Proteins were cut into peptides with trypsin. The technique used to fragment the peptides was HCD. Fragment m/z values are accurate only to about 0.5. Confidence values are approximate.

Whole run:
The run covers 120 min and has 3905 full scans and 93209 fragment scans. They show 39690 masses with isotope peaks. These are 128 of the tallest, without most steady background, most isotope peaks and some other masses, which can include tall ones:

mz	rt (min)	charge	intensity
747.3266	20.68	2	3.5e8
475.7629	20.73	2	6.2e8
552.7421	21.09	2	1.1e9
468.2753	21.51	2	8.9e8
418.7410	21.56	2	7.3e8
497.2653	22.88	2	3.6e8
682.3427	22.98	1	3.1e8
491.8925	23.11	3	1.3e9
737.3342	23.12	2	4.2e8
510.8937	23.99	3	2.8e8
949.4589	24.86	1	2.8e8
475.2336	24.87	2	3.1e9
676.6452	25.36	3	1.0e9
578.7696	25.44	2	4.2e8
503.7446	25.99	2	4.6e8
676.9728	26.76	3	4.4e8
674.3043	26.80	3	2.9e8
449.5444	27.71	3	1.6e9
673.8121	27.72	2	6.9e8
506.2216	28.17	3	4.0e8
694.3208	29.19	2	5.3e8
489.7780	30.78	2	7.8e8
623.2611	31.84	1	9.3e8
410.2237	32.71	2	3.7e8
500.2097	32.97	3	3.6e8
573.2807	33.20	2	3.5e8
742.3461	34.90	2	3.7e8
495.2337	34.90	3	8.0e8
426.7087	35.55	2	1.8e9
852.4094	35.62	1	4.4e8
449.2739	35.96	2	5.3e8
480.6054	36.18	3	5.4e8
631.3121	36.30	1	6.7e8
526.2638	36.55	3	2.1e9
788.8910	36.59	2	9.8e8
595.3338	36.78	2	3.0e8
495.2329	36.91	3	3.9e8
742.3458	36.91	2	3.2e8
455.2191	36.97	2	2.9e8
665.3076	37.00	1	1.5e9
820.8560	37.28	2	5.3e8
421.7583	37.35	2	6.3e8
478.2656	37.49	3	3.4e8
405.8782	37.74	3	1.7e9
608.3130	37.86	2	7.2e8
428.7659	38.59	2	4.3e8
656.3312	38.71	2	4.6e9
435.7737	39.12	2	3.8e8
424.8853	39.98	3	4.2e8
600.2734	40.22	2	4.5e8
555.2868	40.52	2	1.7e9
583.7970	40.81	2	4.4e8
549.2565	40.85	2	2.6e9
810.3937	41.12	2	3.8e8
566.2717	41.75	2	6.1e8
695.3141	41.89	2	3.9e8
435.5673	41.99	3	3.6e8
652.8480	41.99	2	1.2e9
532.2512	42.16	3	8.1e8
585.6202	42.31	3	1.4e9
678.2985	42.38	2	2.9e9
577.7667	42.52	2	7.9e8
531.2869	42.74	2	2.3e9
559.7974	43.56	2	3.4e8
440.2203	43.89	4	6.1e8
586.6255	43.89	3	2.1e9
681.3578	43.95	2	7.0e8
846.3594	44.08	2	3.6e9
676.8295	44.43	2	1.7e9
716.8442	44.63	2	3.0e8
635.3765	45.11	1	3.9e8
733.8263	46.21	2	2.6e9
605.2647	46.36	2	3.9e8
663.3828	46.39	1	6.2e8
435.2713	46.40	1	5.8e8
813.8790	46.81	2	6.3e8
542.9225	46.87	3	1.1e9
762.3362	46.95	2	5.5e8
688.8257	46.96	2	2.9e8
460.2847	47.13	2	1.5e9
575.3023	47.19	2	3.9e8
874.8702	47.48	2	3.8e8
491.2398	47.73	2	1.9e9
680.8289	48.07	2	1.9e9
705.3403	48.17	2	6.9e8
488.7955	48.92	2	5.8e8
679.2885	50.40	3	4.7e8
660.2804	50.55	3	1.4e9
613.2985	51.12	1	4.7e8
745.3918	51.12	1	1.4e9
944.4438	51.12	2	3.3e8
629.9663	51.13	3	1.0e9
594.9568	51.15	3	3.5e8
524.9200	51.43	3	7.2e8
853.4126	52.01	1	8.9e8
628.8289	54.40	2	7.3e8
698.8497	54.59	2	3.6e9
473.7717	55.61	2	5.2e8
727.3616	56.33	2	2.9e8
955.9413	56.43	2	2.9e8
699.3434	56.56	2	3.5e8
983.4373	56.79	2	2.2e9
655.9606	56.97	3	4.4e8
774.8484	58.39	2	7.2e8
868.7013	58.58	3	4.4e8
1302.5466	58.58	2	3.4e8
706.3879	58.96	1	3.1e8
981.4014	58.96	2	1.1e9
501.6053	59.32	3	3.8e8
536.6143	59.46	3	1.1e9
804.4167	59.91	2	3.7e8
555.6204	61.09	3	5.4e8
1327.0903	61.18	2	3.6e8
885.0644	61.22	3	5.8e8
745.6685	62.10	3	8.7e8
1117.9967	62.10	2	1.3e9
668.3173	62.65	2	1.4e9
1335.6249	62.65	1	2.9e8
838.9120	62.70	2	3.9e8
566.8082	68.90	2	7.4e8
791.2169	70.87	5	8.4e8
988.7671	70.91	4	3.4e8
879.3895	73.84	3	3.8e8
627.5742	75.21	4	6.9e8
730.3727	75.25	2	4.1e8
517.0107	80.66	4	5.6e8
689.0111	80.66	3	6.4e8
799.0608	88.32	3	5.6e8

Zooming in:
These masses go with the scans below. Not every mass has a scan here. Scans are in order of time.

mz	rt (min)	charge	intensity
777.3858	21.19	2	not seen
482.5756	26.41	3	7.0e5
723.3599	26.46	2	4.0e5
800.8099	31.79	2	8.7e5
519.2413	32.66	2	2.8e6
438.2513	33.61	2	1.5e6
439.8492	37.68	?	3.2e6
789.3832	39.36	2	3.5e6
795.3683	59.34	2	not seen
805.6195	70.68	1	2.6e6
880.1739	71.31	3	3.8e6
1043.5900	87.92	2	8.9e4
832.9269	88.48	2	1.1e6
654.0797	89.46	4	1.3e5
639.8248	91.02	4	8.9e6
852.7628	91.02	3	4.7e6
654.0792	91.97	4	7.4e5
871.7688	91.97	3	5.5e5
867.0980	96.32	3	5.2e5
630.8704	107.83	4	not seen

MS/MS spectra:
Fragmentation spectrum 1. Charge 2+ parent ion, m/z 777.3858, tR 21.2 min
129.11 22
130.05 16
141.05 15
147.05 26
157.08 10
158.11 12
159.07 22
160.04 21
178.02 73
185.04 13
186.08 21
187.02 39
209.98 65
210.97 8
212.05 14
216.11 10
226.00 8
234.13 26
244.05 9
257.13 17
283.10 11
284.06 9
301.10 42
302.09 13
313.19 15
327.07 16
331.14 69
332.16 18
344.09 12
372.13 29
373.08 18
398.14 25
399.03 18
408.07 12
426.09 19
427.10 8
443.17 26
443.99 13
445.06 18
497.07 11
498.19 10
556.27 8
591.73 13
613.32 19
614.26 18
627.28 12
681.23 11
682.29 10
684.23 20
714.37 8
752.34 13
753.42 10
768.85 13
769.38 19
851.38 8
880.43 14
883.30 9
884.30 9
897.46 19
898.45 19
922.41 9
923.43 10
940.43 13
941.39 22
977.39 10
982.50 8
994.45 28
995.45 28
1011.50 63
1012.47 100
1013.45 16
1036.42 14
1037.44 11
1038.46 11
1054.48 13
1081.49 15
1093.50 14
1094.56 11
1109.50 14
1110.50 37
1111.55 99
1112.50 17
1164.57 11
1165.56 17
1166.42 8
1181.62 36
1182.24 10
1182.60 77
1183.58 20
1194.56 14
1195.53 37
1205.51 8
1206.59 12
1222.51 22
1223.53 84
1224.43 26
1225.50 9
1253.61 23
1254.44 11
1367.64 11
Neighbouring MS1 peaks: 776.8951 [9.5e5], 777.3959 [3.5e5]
Ranking:
#1 GENAAVNQ[Deamidated]RPANPSK	tentative, 55%
#2 GENAAVN[Deamidated]QRPANPSK	tentative, 40%
Assigned peaks (top candidate): 1012.47 y9; 1111.55 y10; 1223.53 b12; 1182.60 y11; 331.14 y3; 301.10 b3; 187.02 b2; 372.13 b4; 994.45 y9-H2O; 147.05 y1; 443.17 b5; 234.13 y2; 1224.43 b12 M+1; 1253.61 y12; 159.07 a2; 129.11 y1-H2O; 941.39 b9; 1183.58 y11 M+1; 898.45 y8; 613.32 y6; 769.38 y7; 426.09 b5-NH3; 445.06 y4; 1165.56 y11-NH3; 1112.50 y10 M+1; 1013.45 y9 M+1; 313.19 y3-H2O; 1093.50 y10-H2O; 1109.50 b11; 880.43 y8-H2O; 752.34 y7-NH3; 344.09 a4; 627.28 y12^2+; 1254.44 y12 M+1; 283.10 b3-H2O; 1164.57 y11-H2O; 1367.64 y13; 216.11 y2-H2O; 923.43 b9-H2O; 1166.42 y11-NH3 M+1; 556.27 y10^2+; 1205.51 b12-H2O

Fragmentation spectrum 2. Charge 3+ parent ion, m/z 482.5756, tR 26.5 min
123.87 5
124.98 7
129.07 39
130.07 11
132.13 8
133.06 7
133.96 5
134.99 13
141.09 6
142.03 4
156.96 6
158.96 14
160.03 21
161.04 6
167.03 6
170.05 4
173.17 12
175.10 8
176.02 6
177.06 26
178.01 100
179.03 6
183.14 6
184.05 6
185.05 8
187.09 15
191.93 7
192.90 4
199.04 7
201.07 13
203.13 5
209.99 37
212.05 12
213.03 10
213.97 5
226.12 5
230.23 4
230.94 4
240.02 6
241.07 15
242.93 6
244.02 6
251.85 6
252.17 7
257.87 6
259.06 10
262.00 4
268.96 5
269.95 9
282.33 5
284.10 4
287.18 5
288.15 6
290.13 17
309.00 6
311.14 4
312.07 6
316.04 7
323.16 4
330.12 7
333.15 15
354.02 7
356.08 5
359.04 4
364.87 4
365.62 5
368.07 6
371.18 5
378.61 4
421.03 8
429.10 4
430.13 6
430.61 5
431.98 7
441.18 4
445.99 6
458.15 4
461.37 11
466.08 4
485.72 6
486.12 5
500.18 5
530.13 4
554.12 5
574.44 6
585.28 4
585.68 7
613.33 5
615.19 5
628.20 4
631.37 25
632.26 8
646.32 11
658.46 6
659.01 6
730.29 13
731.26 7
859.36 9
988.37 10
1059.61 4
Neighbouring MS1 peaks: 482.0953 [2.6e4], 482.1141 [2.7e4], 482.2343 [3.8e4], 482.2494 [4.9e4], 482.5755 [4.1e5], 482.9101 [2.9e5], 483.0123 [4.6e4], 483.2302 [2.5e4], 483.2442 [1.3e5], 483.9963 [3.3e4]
Ranking:
#1 AGEEAEEVGLKGEK	confident, 99%
Assigned peaks: 129.07 b2; 631.37 y6; 333.15 y3; 730.29 y7; 461.37 y4; 259.06 y2-NH3; 988.37 y9; 859.36 y8; 632.26 y6 M+1; 731.26 y7 M+1; 574.44 y5; 1059.61 y10; 458.15 b5

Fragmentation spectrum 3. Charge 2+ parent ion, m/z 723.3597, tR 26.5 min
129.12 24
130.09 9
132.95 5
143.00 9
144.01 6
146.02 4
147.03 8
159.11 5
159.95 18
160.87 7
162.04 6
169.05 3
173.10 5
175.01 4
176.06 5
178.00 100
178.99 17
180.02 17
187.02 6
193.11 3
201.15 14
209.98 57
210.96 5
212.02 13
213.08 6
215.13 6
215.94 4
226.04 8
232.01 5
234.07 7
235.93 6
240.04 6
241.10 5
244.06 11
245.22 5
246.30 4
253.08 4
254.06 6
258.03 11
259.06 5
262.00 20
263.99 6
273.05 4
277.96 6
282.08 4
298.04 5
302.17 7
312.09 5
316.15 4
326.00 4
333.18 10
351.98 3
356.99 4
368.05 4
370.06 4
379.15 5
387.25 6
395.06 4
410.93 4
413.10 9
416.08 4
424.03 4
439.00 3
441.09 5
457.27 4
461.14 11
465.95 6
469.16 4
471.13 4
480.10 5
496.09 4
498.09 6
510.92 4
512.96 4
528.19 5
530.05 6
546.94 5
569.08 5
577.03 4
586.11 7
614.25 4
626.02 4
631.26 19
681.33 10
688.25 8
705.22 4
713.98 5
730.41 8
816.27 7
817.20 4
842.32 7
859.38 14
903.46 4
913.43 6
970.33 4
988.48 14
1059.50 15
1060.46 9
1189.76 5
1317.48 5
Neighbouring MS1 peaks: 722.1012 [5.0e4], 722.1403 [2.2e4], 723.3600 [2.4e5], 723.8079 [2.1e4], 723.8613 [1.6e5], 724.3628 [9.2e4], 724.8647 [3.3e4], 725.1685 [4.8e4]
The same neutral mass as scan 2, at another charge and at about the same time. The peaks in common include scan 2's y3, y4, y6, y7, y8, y9 and y10.
Ranking:
#1 AGEEAEEVGLKGEK	confident, 99%
Assigned peaks: 129.12 b2 or y1-H2O; 631.26 y6; 1059.50 y10; 988.48 y9; 859.38 y8; 258.03 b3; 461.14 y4; 333.18 y3; 1060.46 y10 M+1; 730.41 y7; 147.03 y1; 240.04 b3-H2O; 387.25 b4; 569.08 b6-H2O; 316.15 y3-NH3; 614.25 y6-NH3

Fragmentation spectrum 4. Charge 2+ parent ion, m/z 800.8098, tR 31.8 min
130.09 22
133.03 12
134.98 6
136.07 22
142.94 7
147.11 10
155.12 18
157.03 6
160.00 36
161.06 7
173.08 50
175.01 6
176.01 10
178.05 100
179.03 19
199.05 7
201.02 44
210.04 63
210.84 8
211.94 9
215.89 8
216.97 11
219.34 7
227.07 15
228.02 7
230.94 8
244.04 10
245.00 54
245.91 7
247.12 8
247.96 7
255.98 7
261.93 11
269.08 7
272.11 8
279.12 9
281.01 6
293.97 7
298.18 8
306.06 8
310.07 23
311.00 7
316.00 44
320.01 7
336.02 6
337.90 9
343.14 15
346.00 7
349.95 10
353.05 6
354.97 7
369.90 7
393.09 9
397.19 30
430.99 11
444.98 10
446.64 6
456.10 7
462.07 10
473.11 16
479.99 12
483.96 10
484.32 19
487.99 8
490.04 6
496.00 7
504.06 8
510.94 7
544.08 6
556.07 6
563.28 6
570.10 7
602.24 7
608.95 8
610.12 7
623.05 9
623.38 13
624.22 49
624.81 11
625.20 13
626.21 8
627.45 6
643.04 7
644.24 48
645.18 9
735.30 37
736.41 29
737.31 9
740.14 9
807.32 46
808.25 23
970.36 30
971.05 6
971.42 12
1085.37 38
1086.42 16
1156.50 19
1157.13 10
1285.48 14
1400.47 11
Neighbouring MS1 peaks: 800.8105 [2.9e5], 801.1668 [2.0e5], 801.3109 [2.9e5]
Ranking:
#1 AEDEADYYC[Carbamidomethyl]SSYK	confident, 99%
Assigned peaks: 173.08 a2; 644.24 y5; 807.32 y6; 201.02 b2; 316.00 b3; 1085.37 y8; 970.36 y7; 397.19 y3; 808.25 y6 M+1; 310.07 y2; 130.09 y1-NH3; 136.07 immonium Y; 1156.50 y9; 484.32 y4; 1086.42 y8 M+1; 1285.48 y10; 1400.47 y11; 147.11 y1; 444.98 b4; 645.18 y5 M+1; 298.18 b3-H2O

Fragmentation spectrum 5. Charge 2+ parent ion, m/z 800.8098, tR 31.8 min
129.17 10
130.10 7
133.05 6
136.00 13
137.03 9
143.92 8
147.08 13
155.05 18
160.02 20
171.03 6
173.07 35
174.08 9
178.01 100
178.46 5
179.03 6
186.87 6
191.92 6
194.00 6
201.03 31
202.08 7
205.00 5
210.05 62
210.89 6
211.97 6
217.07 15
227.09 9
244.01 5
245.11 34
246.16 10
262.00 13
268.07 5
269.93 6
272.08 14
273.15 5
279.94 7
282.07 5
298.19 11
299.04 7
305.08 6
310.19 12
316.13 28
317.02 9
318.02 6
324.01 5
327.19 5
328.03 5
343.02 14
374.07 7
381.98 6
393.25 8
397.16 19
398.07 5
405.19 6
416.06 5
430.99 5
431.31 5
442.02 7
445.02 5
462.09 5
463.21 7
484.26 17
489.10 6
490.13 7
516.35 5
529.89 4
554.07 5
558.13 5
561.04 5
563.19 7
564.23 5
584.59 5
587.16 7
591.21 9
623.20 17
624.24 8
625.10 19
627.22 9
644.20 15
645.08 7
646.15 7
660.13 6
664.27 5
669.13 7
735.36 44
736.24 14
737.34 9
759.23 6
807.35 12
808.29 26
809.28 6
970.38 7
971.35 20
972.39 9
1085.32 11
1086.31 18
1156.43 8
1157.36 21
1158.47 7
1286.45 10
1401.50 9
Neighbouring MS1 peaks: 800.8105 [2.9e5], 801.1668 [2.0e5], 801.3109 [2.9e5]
Same precursor as scan 4 and at about the same time. Shared peaks include that scan's y2, y3, y4, y5, y6, y7, y8 and y9.
Ranking:
#1 AEDEADYYC[Carbamidomethyl]SSYK	confident, 99%
Assigned peaks: 173.07 a2; 201.03 b2; 316.13 b3; 397.16 y3; 484.26 y4; 644.20 y5; 136.00 immonium Y; 147.08 y1; 310.19 y2; 807.35 y6; 1085.32 y8; 298.19 b3-H2O; 129.17 y1-H2O; 627.22 y5-NH3; 1156.43 y9; 645.08 y5 M+1; 970.38 y7; 398.07 y3 M+1; 445.02 b4

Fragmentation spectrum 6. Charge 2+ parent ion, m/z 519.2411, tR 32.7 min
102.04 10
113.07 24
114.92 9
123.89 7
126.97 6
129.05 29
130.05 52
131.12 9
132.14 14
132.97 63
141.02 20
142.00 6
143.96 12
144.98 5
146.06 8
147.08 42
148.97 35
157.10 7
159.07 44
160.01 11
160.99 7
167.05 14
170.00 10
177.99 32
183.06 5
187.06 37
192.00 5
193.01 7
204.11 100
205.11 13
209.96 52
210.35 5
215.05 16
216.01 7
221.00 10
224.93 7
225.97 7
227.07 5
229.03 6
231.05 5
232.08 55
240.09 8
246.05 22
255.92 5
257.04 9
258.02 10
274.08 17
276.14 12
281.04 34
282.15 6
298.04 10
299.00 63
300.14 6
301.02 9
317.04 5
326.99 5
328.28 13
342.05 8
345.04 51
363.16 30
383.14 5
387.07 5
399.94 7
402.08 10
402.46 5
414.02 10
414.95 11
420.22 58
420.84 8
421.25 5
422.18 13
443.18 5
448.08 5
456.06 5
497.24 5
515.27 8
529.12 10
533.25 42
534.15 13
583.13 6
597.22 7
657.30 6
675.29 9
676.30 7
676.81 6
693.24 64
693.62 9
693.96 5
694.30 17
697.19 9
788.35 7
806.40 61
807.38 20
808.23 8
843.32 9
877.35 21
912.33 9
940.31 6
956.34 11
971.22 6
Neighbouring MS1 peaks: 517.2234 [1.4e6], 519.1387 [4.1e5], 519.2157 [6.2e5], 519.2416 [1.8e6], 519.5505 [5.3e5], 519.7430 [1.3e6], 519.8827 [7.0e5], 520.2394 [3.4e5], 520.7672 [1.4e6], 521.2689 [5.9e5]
Ranking:
#1 C[Carbamidomethyl]ALC[Carbamidomethyl]IGSEK	confident, 99%
Assigned peaks: 204.11 a2; 693.24 y6; 132.97 a1; 806.40 y7; 420.22 y4; 232.08 b2; 345.04 b3; 147.08 y1; 533.25 y5; 363.16 y3; 129.05 y1-H2O; 877.35 y8; 807.38 y7 M+1; 534.15 y5 M+1; 276.14 y2; 675.29 b6; 515.27 y5-H2O; 788.35 y7-H2O; 657.30 b6-H2O; 317.04 a3

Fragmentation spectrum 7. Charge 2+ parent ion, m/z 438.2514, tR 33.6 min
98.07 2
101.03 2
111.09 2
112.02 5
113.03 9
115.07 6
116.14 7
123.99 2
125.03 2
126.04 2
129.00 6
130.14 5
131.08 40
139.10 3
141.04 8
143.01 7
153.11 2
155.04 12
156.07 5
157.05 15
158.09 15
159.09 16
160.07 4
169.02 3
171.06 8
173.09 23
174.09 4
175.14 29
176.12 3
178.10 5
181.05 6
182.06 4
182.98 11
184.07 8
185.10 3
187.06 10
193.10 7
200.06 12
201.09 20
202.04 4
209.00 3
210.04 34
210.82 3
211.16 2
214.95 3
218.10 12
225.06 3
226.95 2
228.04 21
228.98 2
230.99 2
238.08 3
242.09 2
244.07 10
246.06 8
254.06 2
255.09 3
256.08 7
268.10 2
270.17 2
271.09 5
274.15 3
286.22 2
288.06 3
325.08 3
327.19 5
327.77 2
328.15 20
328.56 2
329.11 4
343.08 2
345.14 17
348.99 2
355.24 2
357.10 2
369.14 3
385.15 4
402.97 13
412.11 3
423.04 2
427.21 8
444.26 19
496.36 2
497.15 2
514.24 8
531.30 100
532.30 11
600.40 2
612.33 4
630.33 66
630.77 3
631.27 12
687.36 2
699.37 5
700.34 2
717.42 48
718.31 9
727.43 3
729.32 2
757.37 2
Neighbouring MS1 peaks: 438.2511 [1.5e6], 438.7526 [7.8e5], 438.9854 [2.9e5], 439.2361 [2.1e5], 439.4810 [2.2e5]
Ranking:
#1 [Carbamidomethyl]-TSVSVGLR	fairly confident, 90%
Assigned peaks: 531.30 y5; 630.33 y6; 717.42 y7; 131.08 a1; 175.14 y1; 228.04 b2-H2O; 328.15 y3-NH3 or b3-NH3; 444.26 y4; 345.14 b3 or y3; 159.09 b1; 158.09 y1-NH3; 157.05 y1-H2O; 218.10 a2; 532.30 y5 M+1; 718.31 y7 M+1; 427.21 y4-NH3; 246.06 b2; 699.37 y7-H2O; 612.33 y6-H2O; 270.17 y2-H2O

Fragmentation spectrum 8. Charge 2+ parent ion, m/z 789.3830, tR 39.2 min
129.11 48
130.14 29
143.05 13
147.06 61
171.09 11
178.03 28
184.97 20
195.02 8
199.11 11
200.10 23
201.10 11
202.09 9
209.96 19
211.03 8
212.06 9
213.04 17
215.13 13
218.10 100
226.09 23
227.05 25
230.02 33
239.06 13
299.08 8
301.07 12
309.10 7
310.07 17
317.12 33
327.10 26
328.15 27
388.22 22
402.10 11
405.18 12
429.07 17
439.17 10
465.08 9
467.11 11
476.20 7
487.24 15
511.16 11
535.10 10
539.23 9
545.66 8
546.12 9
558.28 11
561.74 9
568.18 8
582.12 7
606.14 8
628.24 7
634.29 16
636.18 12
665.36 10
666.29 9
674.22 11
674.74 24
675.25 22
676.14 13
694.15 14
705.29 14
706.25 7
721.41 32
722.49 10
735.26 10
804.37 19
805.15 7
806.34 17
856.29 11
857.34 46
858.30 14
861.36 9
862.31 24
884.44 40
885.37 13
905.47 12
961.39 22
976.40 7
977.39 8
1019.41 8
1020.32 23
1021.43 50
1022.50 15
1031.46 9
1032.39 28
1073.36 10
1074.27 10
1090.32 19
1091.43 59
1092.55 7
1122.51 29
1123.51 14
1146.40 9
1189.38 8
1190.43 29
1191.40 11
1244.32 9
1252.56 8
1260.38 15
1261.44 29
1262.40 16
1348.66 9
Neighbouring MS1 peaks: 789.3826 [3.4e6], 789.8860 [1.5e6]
Ranking:
#1 DDPQTHYYAVAVAK	confident, 99%
Assigned peaks: 218.10 y2; 147.06 y1; 1091.43 b9; 1021.43 y9; 129.11 y1-H2O; 857.34 b7; 884.44 y8; 317.12 y3; 721.41 y7; 1190.43 b10; 1261.44 b11; 1122.51 y10; 328.15 b3; 1020.32 b8; 200.10 y2-H2O; 388.22 y4; 213.04 b2-H2O; 310.07 b3-H2O; 1262.40 b11 M+1; 1022.50 y9 M+1; 487.24 y5; 858.30 b7 M+1; 694.15 b6; 1123.51 y10 M+1; 885.37 y8 M+1; 558.28 y6; 1191.40 b10 M+1; 722.49 y7 M+1; 1073.36 b9-H2O; 439.17 b4-NH3; 539.23 b5-H2O; 561.74 y10^2+; 1092.55 b9 M+1

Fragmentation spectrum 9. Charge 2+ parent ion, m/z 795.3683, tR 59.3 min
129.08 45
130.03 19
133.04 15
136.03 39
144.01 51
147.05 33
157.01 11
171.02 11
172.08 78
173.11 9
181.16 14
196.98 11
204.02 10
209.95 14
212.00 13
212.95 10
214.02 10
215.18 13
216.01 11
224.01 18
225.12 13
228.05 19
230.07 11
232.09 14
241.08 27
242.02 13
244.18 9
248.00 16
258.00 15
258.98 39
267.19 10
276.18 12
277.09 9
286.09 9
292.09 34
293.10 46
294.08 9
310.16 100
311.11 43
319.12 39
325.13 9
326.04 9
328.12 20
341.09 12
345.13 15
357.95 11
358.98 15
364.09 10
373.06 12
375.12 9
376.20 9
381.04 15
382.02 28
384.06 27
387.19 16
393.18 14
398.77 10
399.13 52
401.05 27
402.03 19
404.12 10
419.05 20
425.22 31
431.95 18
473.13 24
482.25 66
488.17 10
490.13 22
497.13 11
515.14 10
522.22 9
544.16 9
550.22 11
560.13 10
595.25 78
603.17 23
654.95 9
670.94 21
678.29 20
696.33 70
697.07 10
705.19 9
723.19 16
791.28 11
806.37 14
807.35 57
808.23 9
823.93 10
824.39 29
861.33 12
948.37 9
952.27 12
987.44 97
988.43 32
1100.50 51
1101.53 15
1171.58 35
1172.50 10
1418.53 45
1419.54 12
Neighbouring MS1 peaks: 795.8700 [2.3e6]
Ranking:
#1 [Carbamyl]-QSC[Carbamidomethyl]ALYQTLGDYK	fairly confident, 90%
Assigned peaks: 310.16 y2; 987.44 y8; 595.25 y5; 172.08 b1; 696.33 y6; 482.25 y4; 1100.50 y9; 144.01 a1; 293.10 y2-NH3; 129.08 y1-H2O; 1418.53 y12; 136.03 immonium Y; 258.98 b2; 1171.58 y10; 292.09 y2-H2O; 147.05 y1; 988.43 y8 M+1; 425.22 y3; 824.39 y7; 241.08 b2-H2O; 401.05 b3-H2O; 473.13 b4-NH3; 603.17 b5; 490.13 b4; 678.29 y6-H2O; 419.05 b3; 1101.53 y9 M+1; 806.37 y7-H2O; 1419.54 y12 M+1; 1172.50 y10 M+1

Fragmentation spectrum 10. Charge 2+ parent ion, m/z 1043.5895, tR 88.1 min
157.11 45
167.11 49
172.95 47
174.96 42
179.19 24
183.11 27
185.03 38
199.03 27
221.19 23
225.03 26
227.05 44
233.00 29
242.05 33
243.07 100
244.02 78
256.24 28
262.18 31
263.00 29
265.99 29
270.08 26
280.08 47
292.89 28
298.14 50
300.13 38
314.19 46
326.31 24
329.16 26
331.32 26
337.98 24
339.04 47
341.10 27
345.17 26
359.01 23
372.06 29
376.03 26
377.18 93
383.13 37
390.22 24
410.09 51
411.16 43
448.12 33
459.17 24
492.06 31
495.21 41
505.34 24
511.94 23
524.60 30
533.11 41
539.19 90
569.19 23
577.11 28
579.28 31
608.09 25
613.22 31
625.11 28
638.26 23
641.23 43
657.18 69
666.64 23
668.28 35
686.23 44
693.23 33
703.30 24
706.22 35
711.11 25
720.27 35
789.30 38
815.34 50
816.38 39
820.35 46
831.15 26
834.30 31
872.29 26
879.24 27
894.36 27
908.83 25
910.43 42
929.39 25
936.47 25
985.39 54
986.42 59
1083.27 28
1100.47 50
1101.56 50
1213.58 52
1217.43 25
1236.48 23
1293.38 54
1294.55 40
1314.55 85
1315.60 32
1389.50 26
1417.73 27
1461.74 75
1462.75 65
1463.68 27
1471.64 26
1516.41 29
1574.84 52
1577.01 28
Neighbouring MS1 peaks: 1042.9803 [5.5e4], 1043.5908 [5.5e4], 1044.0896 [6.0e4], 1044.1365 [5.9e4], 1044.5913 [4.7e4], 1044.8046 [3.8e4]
Ranking:
#1 TLPSIIFTINGINYPVPAR	fairly confident, 90%
Assigned peaks: 539.19 y5; 1314.55 y12; 1461.74 y13; 1462.75 y13 M+1; 986.42 y9; 1574.84 y14; 1213.58 y11; 1100.47 y10; 174.96 y1; 1315.60 y12 M+1; 625.11 b6; 929.39 y8; 936.47 y17^2+

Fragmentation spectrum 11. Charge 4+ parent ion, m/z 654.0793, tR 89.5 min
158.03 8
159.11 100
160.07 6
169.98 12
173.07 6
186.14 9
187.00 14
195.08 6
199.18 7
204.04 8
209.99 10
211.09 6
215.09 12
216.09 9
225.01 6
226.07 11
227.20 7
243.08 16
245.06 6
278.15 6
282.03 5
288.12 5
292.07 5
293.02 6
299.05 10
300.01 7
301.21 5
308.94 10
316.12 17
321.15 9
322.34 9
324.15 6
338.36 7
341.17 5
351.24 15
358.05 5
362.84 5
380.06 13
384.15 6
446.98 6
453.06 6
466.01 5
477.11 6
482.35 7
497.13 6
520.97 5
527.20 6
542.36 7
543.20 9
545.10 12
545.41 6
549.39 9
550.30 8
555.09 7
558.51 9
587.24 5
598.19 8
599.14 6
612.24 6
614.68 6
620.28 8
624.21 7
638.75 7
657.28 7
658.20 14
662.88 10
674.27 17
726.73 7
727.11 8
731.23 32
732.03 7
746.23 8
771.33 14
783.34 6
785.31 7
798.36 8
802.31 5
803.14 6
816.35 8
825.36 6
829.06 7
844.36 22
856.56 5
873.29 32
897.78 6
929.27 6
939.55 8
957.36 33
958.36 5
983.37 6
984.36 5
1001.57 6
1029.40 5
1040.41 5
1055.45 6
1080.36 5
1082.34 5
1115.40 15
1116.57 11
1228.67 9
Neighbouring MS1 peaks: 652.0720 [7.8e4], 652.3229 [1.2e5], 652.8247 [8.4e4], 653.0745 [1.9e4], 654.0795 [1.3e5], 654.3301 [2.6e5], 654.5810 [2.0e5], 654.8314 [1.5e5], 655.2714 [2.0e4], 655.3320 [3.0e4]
Ranking:
#1 SVDGKEDLIWELLNQAQEH[Carbamidomethyl]FGK	leaning, 70%
Assigned peaks: 957.36 b9; 873.29 y7; 731.23 b7; 844.36 b8; 674.27 y5; 351.24 y3; 1115.40 y9; 771.33 y19^3+; 187.00 b2; 545.10 y4; 1116.57 y9 M+1; 598.19 b6-H2O; 204.04 y2; 816.35 a8; 785.31 y6-NH3; 983.37 y8-H2O; 527.20 y4-H2O; 958.36 b9 M+1; 802.31 y6

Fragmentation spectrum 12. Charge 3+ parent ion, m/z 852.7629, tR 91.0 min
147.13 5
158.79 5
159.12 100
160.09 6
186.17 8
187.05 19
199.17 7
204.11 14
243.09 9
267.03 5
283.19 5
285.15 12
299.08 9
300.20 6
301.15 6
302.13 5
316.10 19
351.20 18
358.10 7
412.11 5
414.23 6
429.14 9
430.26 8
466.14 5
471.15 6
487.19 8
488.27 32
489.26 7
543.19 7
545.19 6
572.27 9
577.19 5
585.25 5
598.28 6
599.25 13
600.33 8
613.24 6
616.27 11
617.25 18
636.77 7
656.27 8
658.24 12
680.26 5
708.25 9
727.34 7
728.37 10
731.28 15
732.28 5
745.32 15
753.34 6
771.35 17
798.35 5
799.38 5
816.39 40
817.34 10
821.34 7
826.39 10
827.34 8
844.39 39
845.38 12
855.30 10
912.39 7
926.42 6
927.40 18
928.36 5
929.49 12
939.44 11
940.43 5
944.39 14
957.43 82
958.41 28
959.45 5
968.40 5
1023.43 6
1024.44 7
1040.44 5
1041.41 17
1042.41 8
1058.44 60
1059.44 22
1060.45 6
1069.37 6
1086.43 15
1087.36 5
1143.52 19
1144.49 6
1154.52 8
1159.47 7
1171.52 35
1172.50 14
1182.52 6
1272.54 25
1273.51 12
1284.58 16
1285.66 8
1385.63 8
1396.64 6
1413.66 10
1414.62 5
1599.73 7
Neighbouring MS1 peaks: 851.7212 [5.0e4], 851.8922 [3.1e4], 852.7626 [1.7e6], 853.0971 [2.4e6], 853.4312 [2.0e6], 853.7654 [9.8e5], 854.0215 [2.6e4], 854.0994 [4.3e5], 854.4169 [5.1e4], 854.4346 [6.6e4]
Ranking:
#1 SVDGKEDLIWELLNQAQEHFGK	confident, 99%
Assigned peaks: 159.12 immonium W; 957.43 b9; 1058.44 y9; 816.39 y7; 844.39 b8; 1171.52 y10; 488.27 y4; 958.41 b9 M+1; 1272.54 b11; 1059.44 y9 M+1; 1143.52 b10; 187.05 b2; 351.20 y3; 927.40 y8-NH3; 617.25 y5; 1041.41 y9-NH3; 1284.58 y11; 745.32 y6; 731.28 b7; 1172.50 y10 M+1; 944.39 y8; 204.11 y2; 599.25 b6-NH3 or y5-H2O; 845.38 b8 M+1; 1273.51 b11 M+1; 929.49 a9; 616.27 b6; 939.44 b9-H2O; 1413.66 y12; 817.34 y7 M+1; 826.39 b8-H2O; 728.37 y6-NH3; 572.27 b10^2+; 429.14 y11^3+; 1154.52 y10-NH3; 487.19 b5; 1385.63 b12; 186.17 y2-H2O; 1042.41 y9-NH3 M+1; 1285.66 y11 M+1; 636.77 b11^2+; 727.34 y6-H2O; 1599.73 y13; 489.26 y4 M+1; 926.42 y8-H2O; 471.15 y4-NH3; 598.28 b6-H2O; 1144.49 b10 M+1; 1396.64 y12-NH3; 928.36 y8-NH3 M+1; 1414.62 y12 M+1; 799.38 y7-NH3; 1040.44 y9-H2O; 302.13 b3; 732.28 b7 M+1; 147.13 y1

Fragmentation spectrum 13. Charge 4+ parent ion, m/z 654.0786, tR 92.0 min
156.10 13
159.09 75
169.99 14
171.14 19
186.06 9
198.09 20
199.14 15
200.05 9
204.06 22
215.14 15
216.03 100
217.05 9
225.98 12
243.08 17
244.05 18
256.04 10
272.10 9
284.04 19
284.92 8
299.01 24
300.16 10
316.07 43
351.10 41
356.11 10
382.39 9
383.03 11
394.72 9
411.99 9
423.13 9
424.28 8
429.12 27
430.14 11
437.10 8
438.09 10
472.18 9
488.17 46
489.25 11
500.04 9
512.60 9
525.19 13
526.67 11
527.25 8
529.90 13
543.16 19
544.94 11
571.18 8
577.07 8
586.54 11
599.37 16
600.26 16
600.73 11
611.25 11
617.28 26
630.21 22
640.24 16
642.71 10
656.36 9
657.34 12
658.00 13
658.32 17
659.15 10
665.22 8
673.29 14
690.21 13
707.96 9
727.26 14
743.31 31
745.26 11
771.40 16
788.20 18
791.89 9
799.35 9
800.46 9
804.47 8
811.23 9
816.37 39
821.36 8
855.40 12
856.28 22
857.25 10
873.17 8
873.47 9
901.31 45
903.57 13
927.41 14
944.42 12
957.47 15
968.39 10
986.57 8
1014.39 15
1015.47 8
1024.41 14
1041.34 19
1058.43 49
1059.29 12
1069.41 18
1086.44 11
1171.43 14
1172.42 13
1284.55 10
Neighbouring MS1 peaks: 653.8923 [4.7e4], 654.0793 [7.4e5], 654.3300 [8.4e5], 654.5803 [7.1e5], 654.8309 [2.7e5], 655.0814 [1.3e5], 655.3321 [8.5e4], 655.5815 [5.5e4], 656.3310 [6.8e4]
Against scan 12, this peptide measures about 57.02 Da heavier. The peaks in common include scan 12's y4, y5, y6, y7, y8, y9, y10 and y11. Shifted by that mass: that scan's b2 to 244.05, b6 to 673.29, b7 to 788.20, b8 to 901.31, b9 to 1014.39.
Ranking:
#1 [Carbamidomethyl]-SVDGKEDLIWELLNQAQEHFGK	leaning, 65%
Assigned peaks: 216.03 a2; 159.09 immonium W; 1058.43 y9; 488.17 y4; 901.31 b8; 351.10 y3; 816.37 y7; 617.28 y5; 204.06 y2; 788.20 b7; 244.05 b2; 1014.39 b9; 1171.43 y10; 927.41 y8-NH3; 727.26 y6-H2O; 673.29 b6; 1172.42 y10 M+1; 1059.29 y9 M+1; 944.42 y8; 489.25 y4 M+1; 745.26 y6; 600.73 b10^2+; 1284.55 y11; 642.71 y11^2+; 799.35 y7-NH3; 394.72 b7^2+; 186.06 y2-H2O; 1015.47 b9 M+1; 665.22 b11^2+; 527.25 b5-NH3; 986.57 a9

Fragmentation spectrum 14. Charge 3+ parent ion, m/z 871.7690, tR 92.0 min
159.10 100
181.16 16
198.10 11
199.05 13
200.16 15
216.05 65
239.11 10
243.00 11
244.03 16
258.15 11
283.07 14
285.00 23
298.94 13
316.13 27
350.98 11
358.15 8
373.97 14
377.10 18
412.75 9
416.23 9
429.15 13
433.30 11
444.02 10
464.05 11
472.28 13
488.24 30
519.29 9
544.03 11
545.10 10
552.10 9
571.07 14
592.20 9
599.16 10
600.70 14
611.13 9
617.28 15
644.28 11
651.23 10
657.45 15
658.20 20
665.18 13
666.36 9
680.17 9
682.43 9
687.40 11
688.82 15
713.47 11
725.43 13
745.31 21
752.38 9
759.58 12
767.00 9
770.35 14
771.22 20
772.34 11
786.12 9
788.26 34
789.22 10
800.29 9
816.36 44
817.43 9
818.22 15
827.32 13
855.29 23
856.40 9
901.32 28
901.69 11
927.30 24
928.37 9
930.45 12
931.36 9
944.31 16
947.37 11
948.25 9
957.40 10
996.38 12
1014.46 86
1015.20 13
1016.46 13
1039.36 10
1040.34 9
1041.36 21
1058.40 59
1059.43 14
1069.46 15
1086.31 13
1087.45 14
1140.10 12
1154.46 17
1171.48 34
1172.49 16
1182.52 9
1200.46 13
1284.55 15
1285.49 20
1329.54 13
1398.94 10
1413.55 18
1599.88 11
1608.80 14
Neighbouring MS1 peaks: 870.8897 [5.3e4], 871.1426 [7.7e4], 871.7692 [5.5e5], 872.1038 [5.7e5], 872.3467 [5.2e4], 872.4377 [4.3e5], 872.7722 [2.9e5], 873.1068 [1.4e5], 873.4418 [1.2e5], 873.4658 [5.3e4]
Against scan 12, the neutral mass is about 57.02 Da heavier. Recurring here: that scan's y5, y6, y7, y8, y9, y10, y11 and y12. Shifted by that mass: that scan's b2 to 244.03, b7 to 788.26, b8 to 901.32, b9 to 1014.46, b10 to 1200.46.
Ranking:
#1 [Carbamidomethyl]-SVDGKEDLIWELLNQAQEHFGK	tentative, 60%
Assigned peaks: 159.10 immonium W; 1014.46 b9; 216.05 a2; 1058.40 y9; 816.36 y7; 1171.48 y10; 788.26 b7; 488.24 y4; 901.32 b8; 927.30 y8-NH3; 1041.36 y9-NH3; 745.31 y6; 771.22 b7-NH3; 1413.55 y12; 1154.46 y10-NH3; 1172.49 y10 M+1; 244.03 b2; 944.31 y8; 617.28 y5; 1284.55 y11; 600.70 b10^2+; 1059.43 y9 M+1; 1200.46 b10; 665.18 b11^2+; 1329.54 b11; 996.38 b9-H2O; 772.34 b7-NH3 M+1; 350.98 y3; 599.16 y5-H2O; 789.22 b7 M+1; 1182.52 b10-H2O; 817.43 y7 M+1; 928.37 y8-NH3 M+1; 800.29 y13^2+; 416.23 b4

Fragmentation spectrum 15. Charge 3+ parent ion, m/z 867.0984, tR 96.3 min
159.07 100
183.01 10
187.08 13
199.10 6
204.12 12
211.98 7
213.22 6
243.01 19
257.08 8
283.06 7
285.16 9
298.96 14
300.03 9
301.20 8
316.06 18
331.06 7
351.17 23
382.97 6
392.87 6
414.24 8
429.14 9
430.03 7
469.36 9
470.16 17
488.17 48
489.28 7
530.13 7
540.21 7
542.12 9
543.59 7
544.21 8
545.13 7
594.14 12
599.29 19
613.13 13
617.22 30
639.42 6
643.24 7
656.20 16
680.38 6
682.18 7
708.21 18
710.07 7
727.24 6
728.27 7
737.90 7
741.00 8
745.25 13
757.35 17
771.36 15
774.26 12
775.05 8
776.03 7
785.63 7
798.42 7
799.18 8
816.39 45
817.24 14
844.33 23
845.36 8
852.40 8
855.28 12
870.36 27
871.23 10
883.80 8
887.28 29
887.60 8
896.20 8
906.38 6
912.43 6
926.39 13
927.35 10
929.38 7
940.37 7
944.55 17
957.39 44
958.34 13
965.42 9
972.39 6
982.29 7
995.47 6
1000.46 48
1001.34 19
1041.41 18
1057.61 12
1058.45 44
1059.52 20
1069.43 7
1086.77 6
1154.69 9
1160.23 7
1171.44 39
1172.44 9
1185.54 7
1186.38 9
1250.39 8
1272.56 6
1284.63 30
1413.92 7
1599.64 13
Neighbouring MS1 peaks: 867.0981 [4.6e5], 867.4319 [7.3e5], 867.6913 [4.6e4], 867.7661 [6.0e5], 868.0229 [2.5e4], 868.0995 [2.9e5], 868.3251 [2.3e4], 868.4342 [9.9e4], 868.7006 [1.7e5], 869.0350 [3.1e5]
Relative to scan 12, the neutral mass is about 43.01 Da heavier. Shared peaks include scan 12's y6, y7, y8, y9, y10, y11, y11^3+ and y13. Moved by the same mass: that scan's b5 to 530.13, b7 to 774.26, b8 to 887.28, b9 to 1000.46, b10 to 1186.38.
Ranking:
#1 [Carbamyl]-SVDGKEDLIWELLNQAQEHFGK	leaning, 70%
Assigned peaks: 159.07 immonium W; 488.17 y4; 1000.46 b9; 816.39 y7; 1058.45 y9; 1171.44 y10; 617.22 y5; 1284.63 y11; 887.28 b8; 870.36 b8-NH3; 351.17 y3; 1059.52 y9 M+1; 1001.34 b9 M+1; 599.29 y5-H2O; 1041.41 y9-NH3; 757.35 b7-NH3; 470.16 y4-H2O; 944.55 y8; 771.36 b13^2+; 817.24 y7 M+1; 1599.64 y13; 187.08 y2-NH3; 745.25 y6; 926.39 y8-H2O; 204.12 y2; 774.26 b7; 871.23 b8-NH3 M+1; 1172.44 y10 M+1; 1186.38 b10; 429.14 y11^3+; 1185.54 y20^2+; 530.13 b5; 728.27 y6-NH3; 489.28 y4 M+1; 798.42 y7-H2O; 211.98 b2-H2O

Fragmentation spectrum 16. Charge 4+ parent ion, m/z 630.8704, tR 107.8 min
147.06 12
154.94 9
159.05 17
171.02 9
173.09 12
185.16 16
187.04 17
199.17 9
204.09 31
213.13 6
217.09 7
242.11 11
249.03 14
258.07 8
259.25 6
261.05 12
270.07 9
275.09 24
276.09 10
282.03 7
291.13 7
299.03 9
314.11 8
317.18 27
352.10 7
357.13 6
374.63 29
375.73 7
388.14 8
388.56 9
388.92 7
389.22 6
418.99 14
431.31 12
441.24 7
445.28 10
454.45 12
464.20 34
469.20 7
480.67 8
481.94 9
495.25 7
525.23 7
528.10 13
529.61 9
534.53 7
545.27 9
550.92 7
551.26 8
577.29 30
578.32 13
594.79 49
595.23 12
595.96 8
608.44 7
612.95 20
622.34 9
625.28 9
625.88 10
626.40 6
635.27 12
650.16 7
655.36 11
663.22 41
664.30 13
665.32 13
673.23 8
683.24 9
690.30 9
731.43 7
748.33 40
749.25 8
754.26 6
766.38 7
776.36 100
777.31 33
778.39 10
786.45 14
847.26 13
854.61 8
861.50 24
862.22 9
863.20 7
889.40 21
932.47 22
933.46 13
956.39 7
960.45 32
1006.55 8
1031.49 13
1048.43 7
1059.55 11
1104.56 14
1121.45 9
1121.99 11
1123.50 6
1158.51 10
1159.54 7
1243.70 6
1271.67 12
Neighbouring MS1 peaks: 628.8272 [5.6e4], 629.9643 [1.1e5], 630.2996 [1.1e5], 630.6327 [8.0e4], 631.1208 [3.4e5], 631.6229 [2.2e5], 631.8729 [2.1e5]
Ranking:
#1 FDRPFLIAVVLKDTQSIIFLGK	confident, 99%
Assigned peaks: 776.36 b6; 663.22 b5; 748.33 a6; 464.20 y4; 960.45 b8; 204.09 y2; 577.29 y5; 317.18 y3; 932.47 a8; 889.40 b7; 187.04 y2-NH3; 159.05 y3^2+; 1104.56 y10-NH3; 578.32 y5 M+1; 1031.49 a9; 664.30 b5 M+1; 147.06 y1; 635.27 a5; 1271.67 b11; 1059.55 b9; 1158.51 b10; 445.28 b7^2+; 690.30 y6; 625.28 y11^2+; 1121.45 y10; 480.67 b8^2+; 1006.55 y9; 731.43 y13^2+; 1159.54 b10 M+1

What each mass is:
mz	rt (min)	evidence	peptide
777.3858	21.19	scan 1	GENAAVNQ[Deamidated]RPANPSK (site uncertain)
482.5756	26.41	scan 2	AGEEAEEVGLKGEK
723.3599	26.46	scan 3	AGEEAEEVGLKGEK
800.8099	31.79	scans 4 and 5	AEDEADYYC[Carbamidomethyl]SSYK
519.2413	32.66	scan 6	C[Carbamidomethyl]ALC[Carbamidomethyl]IGSEK
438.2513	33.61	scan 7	[Carbamidomethyl]-TSVSVGLR
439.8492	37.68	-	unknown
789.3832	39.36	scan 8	DDPQTHYYAVAVAK
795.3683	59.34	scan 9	[Carbamyl]-QSC[Carbamidomethyl]ALYQTLGDYK
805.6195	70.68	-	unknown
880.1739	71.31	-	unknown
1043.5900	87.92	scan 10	TLPSIIFTINGINYPVPAR
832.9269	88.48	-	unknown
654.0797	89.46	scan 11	SVDGKEDLIWELLNQAQEH[Carbamidomethyl]FGK (uncertain)
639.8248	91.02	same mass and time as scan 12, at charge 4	SVDGKEDLIWELLNQAQEHFGK
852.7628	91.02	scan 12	SVDGKEDLIWELLNQAQEHFGK
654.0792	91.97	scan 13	[Carbamidomethyl]-SVDGKEDLIWELLNQAQEHFGK (uncertain)
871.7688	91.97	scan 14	[Carbamidomethyl]-SVDGKEDLIWELLNQAQEHFGK (uncertain)
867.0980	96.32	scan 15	[Carbamyl]-SVDGKEDLIWELLNQAQEHFGK (uncertain)
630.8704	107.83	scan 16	FDRPFLIAVVLKDTQSIIFLGK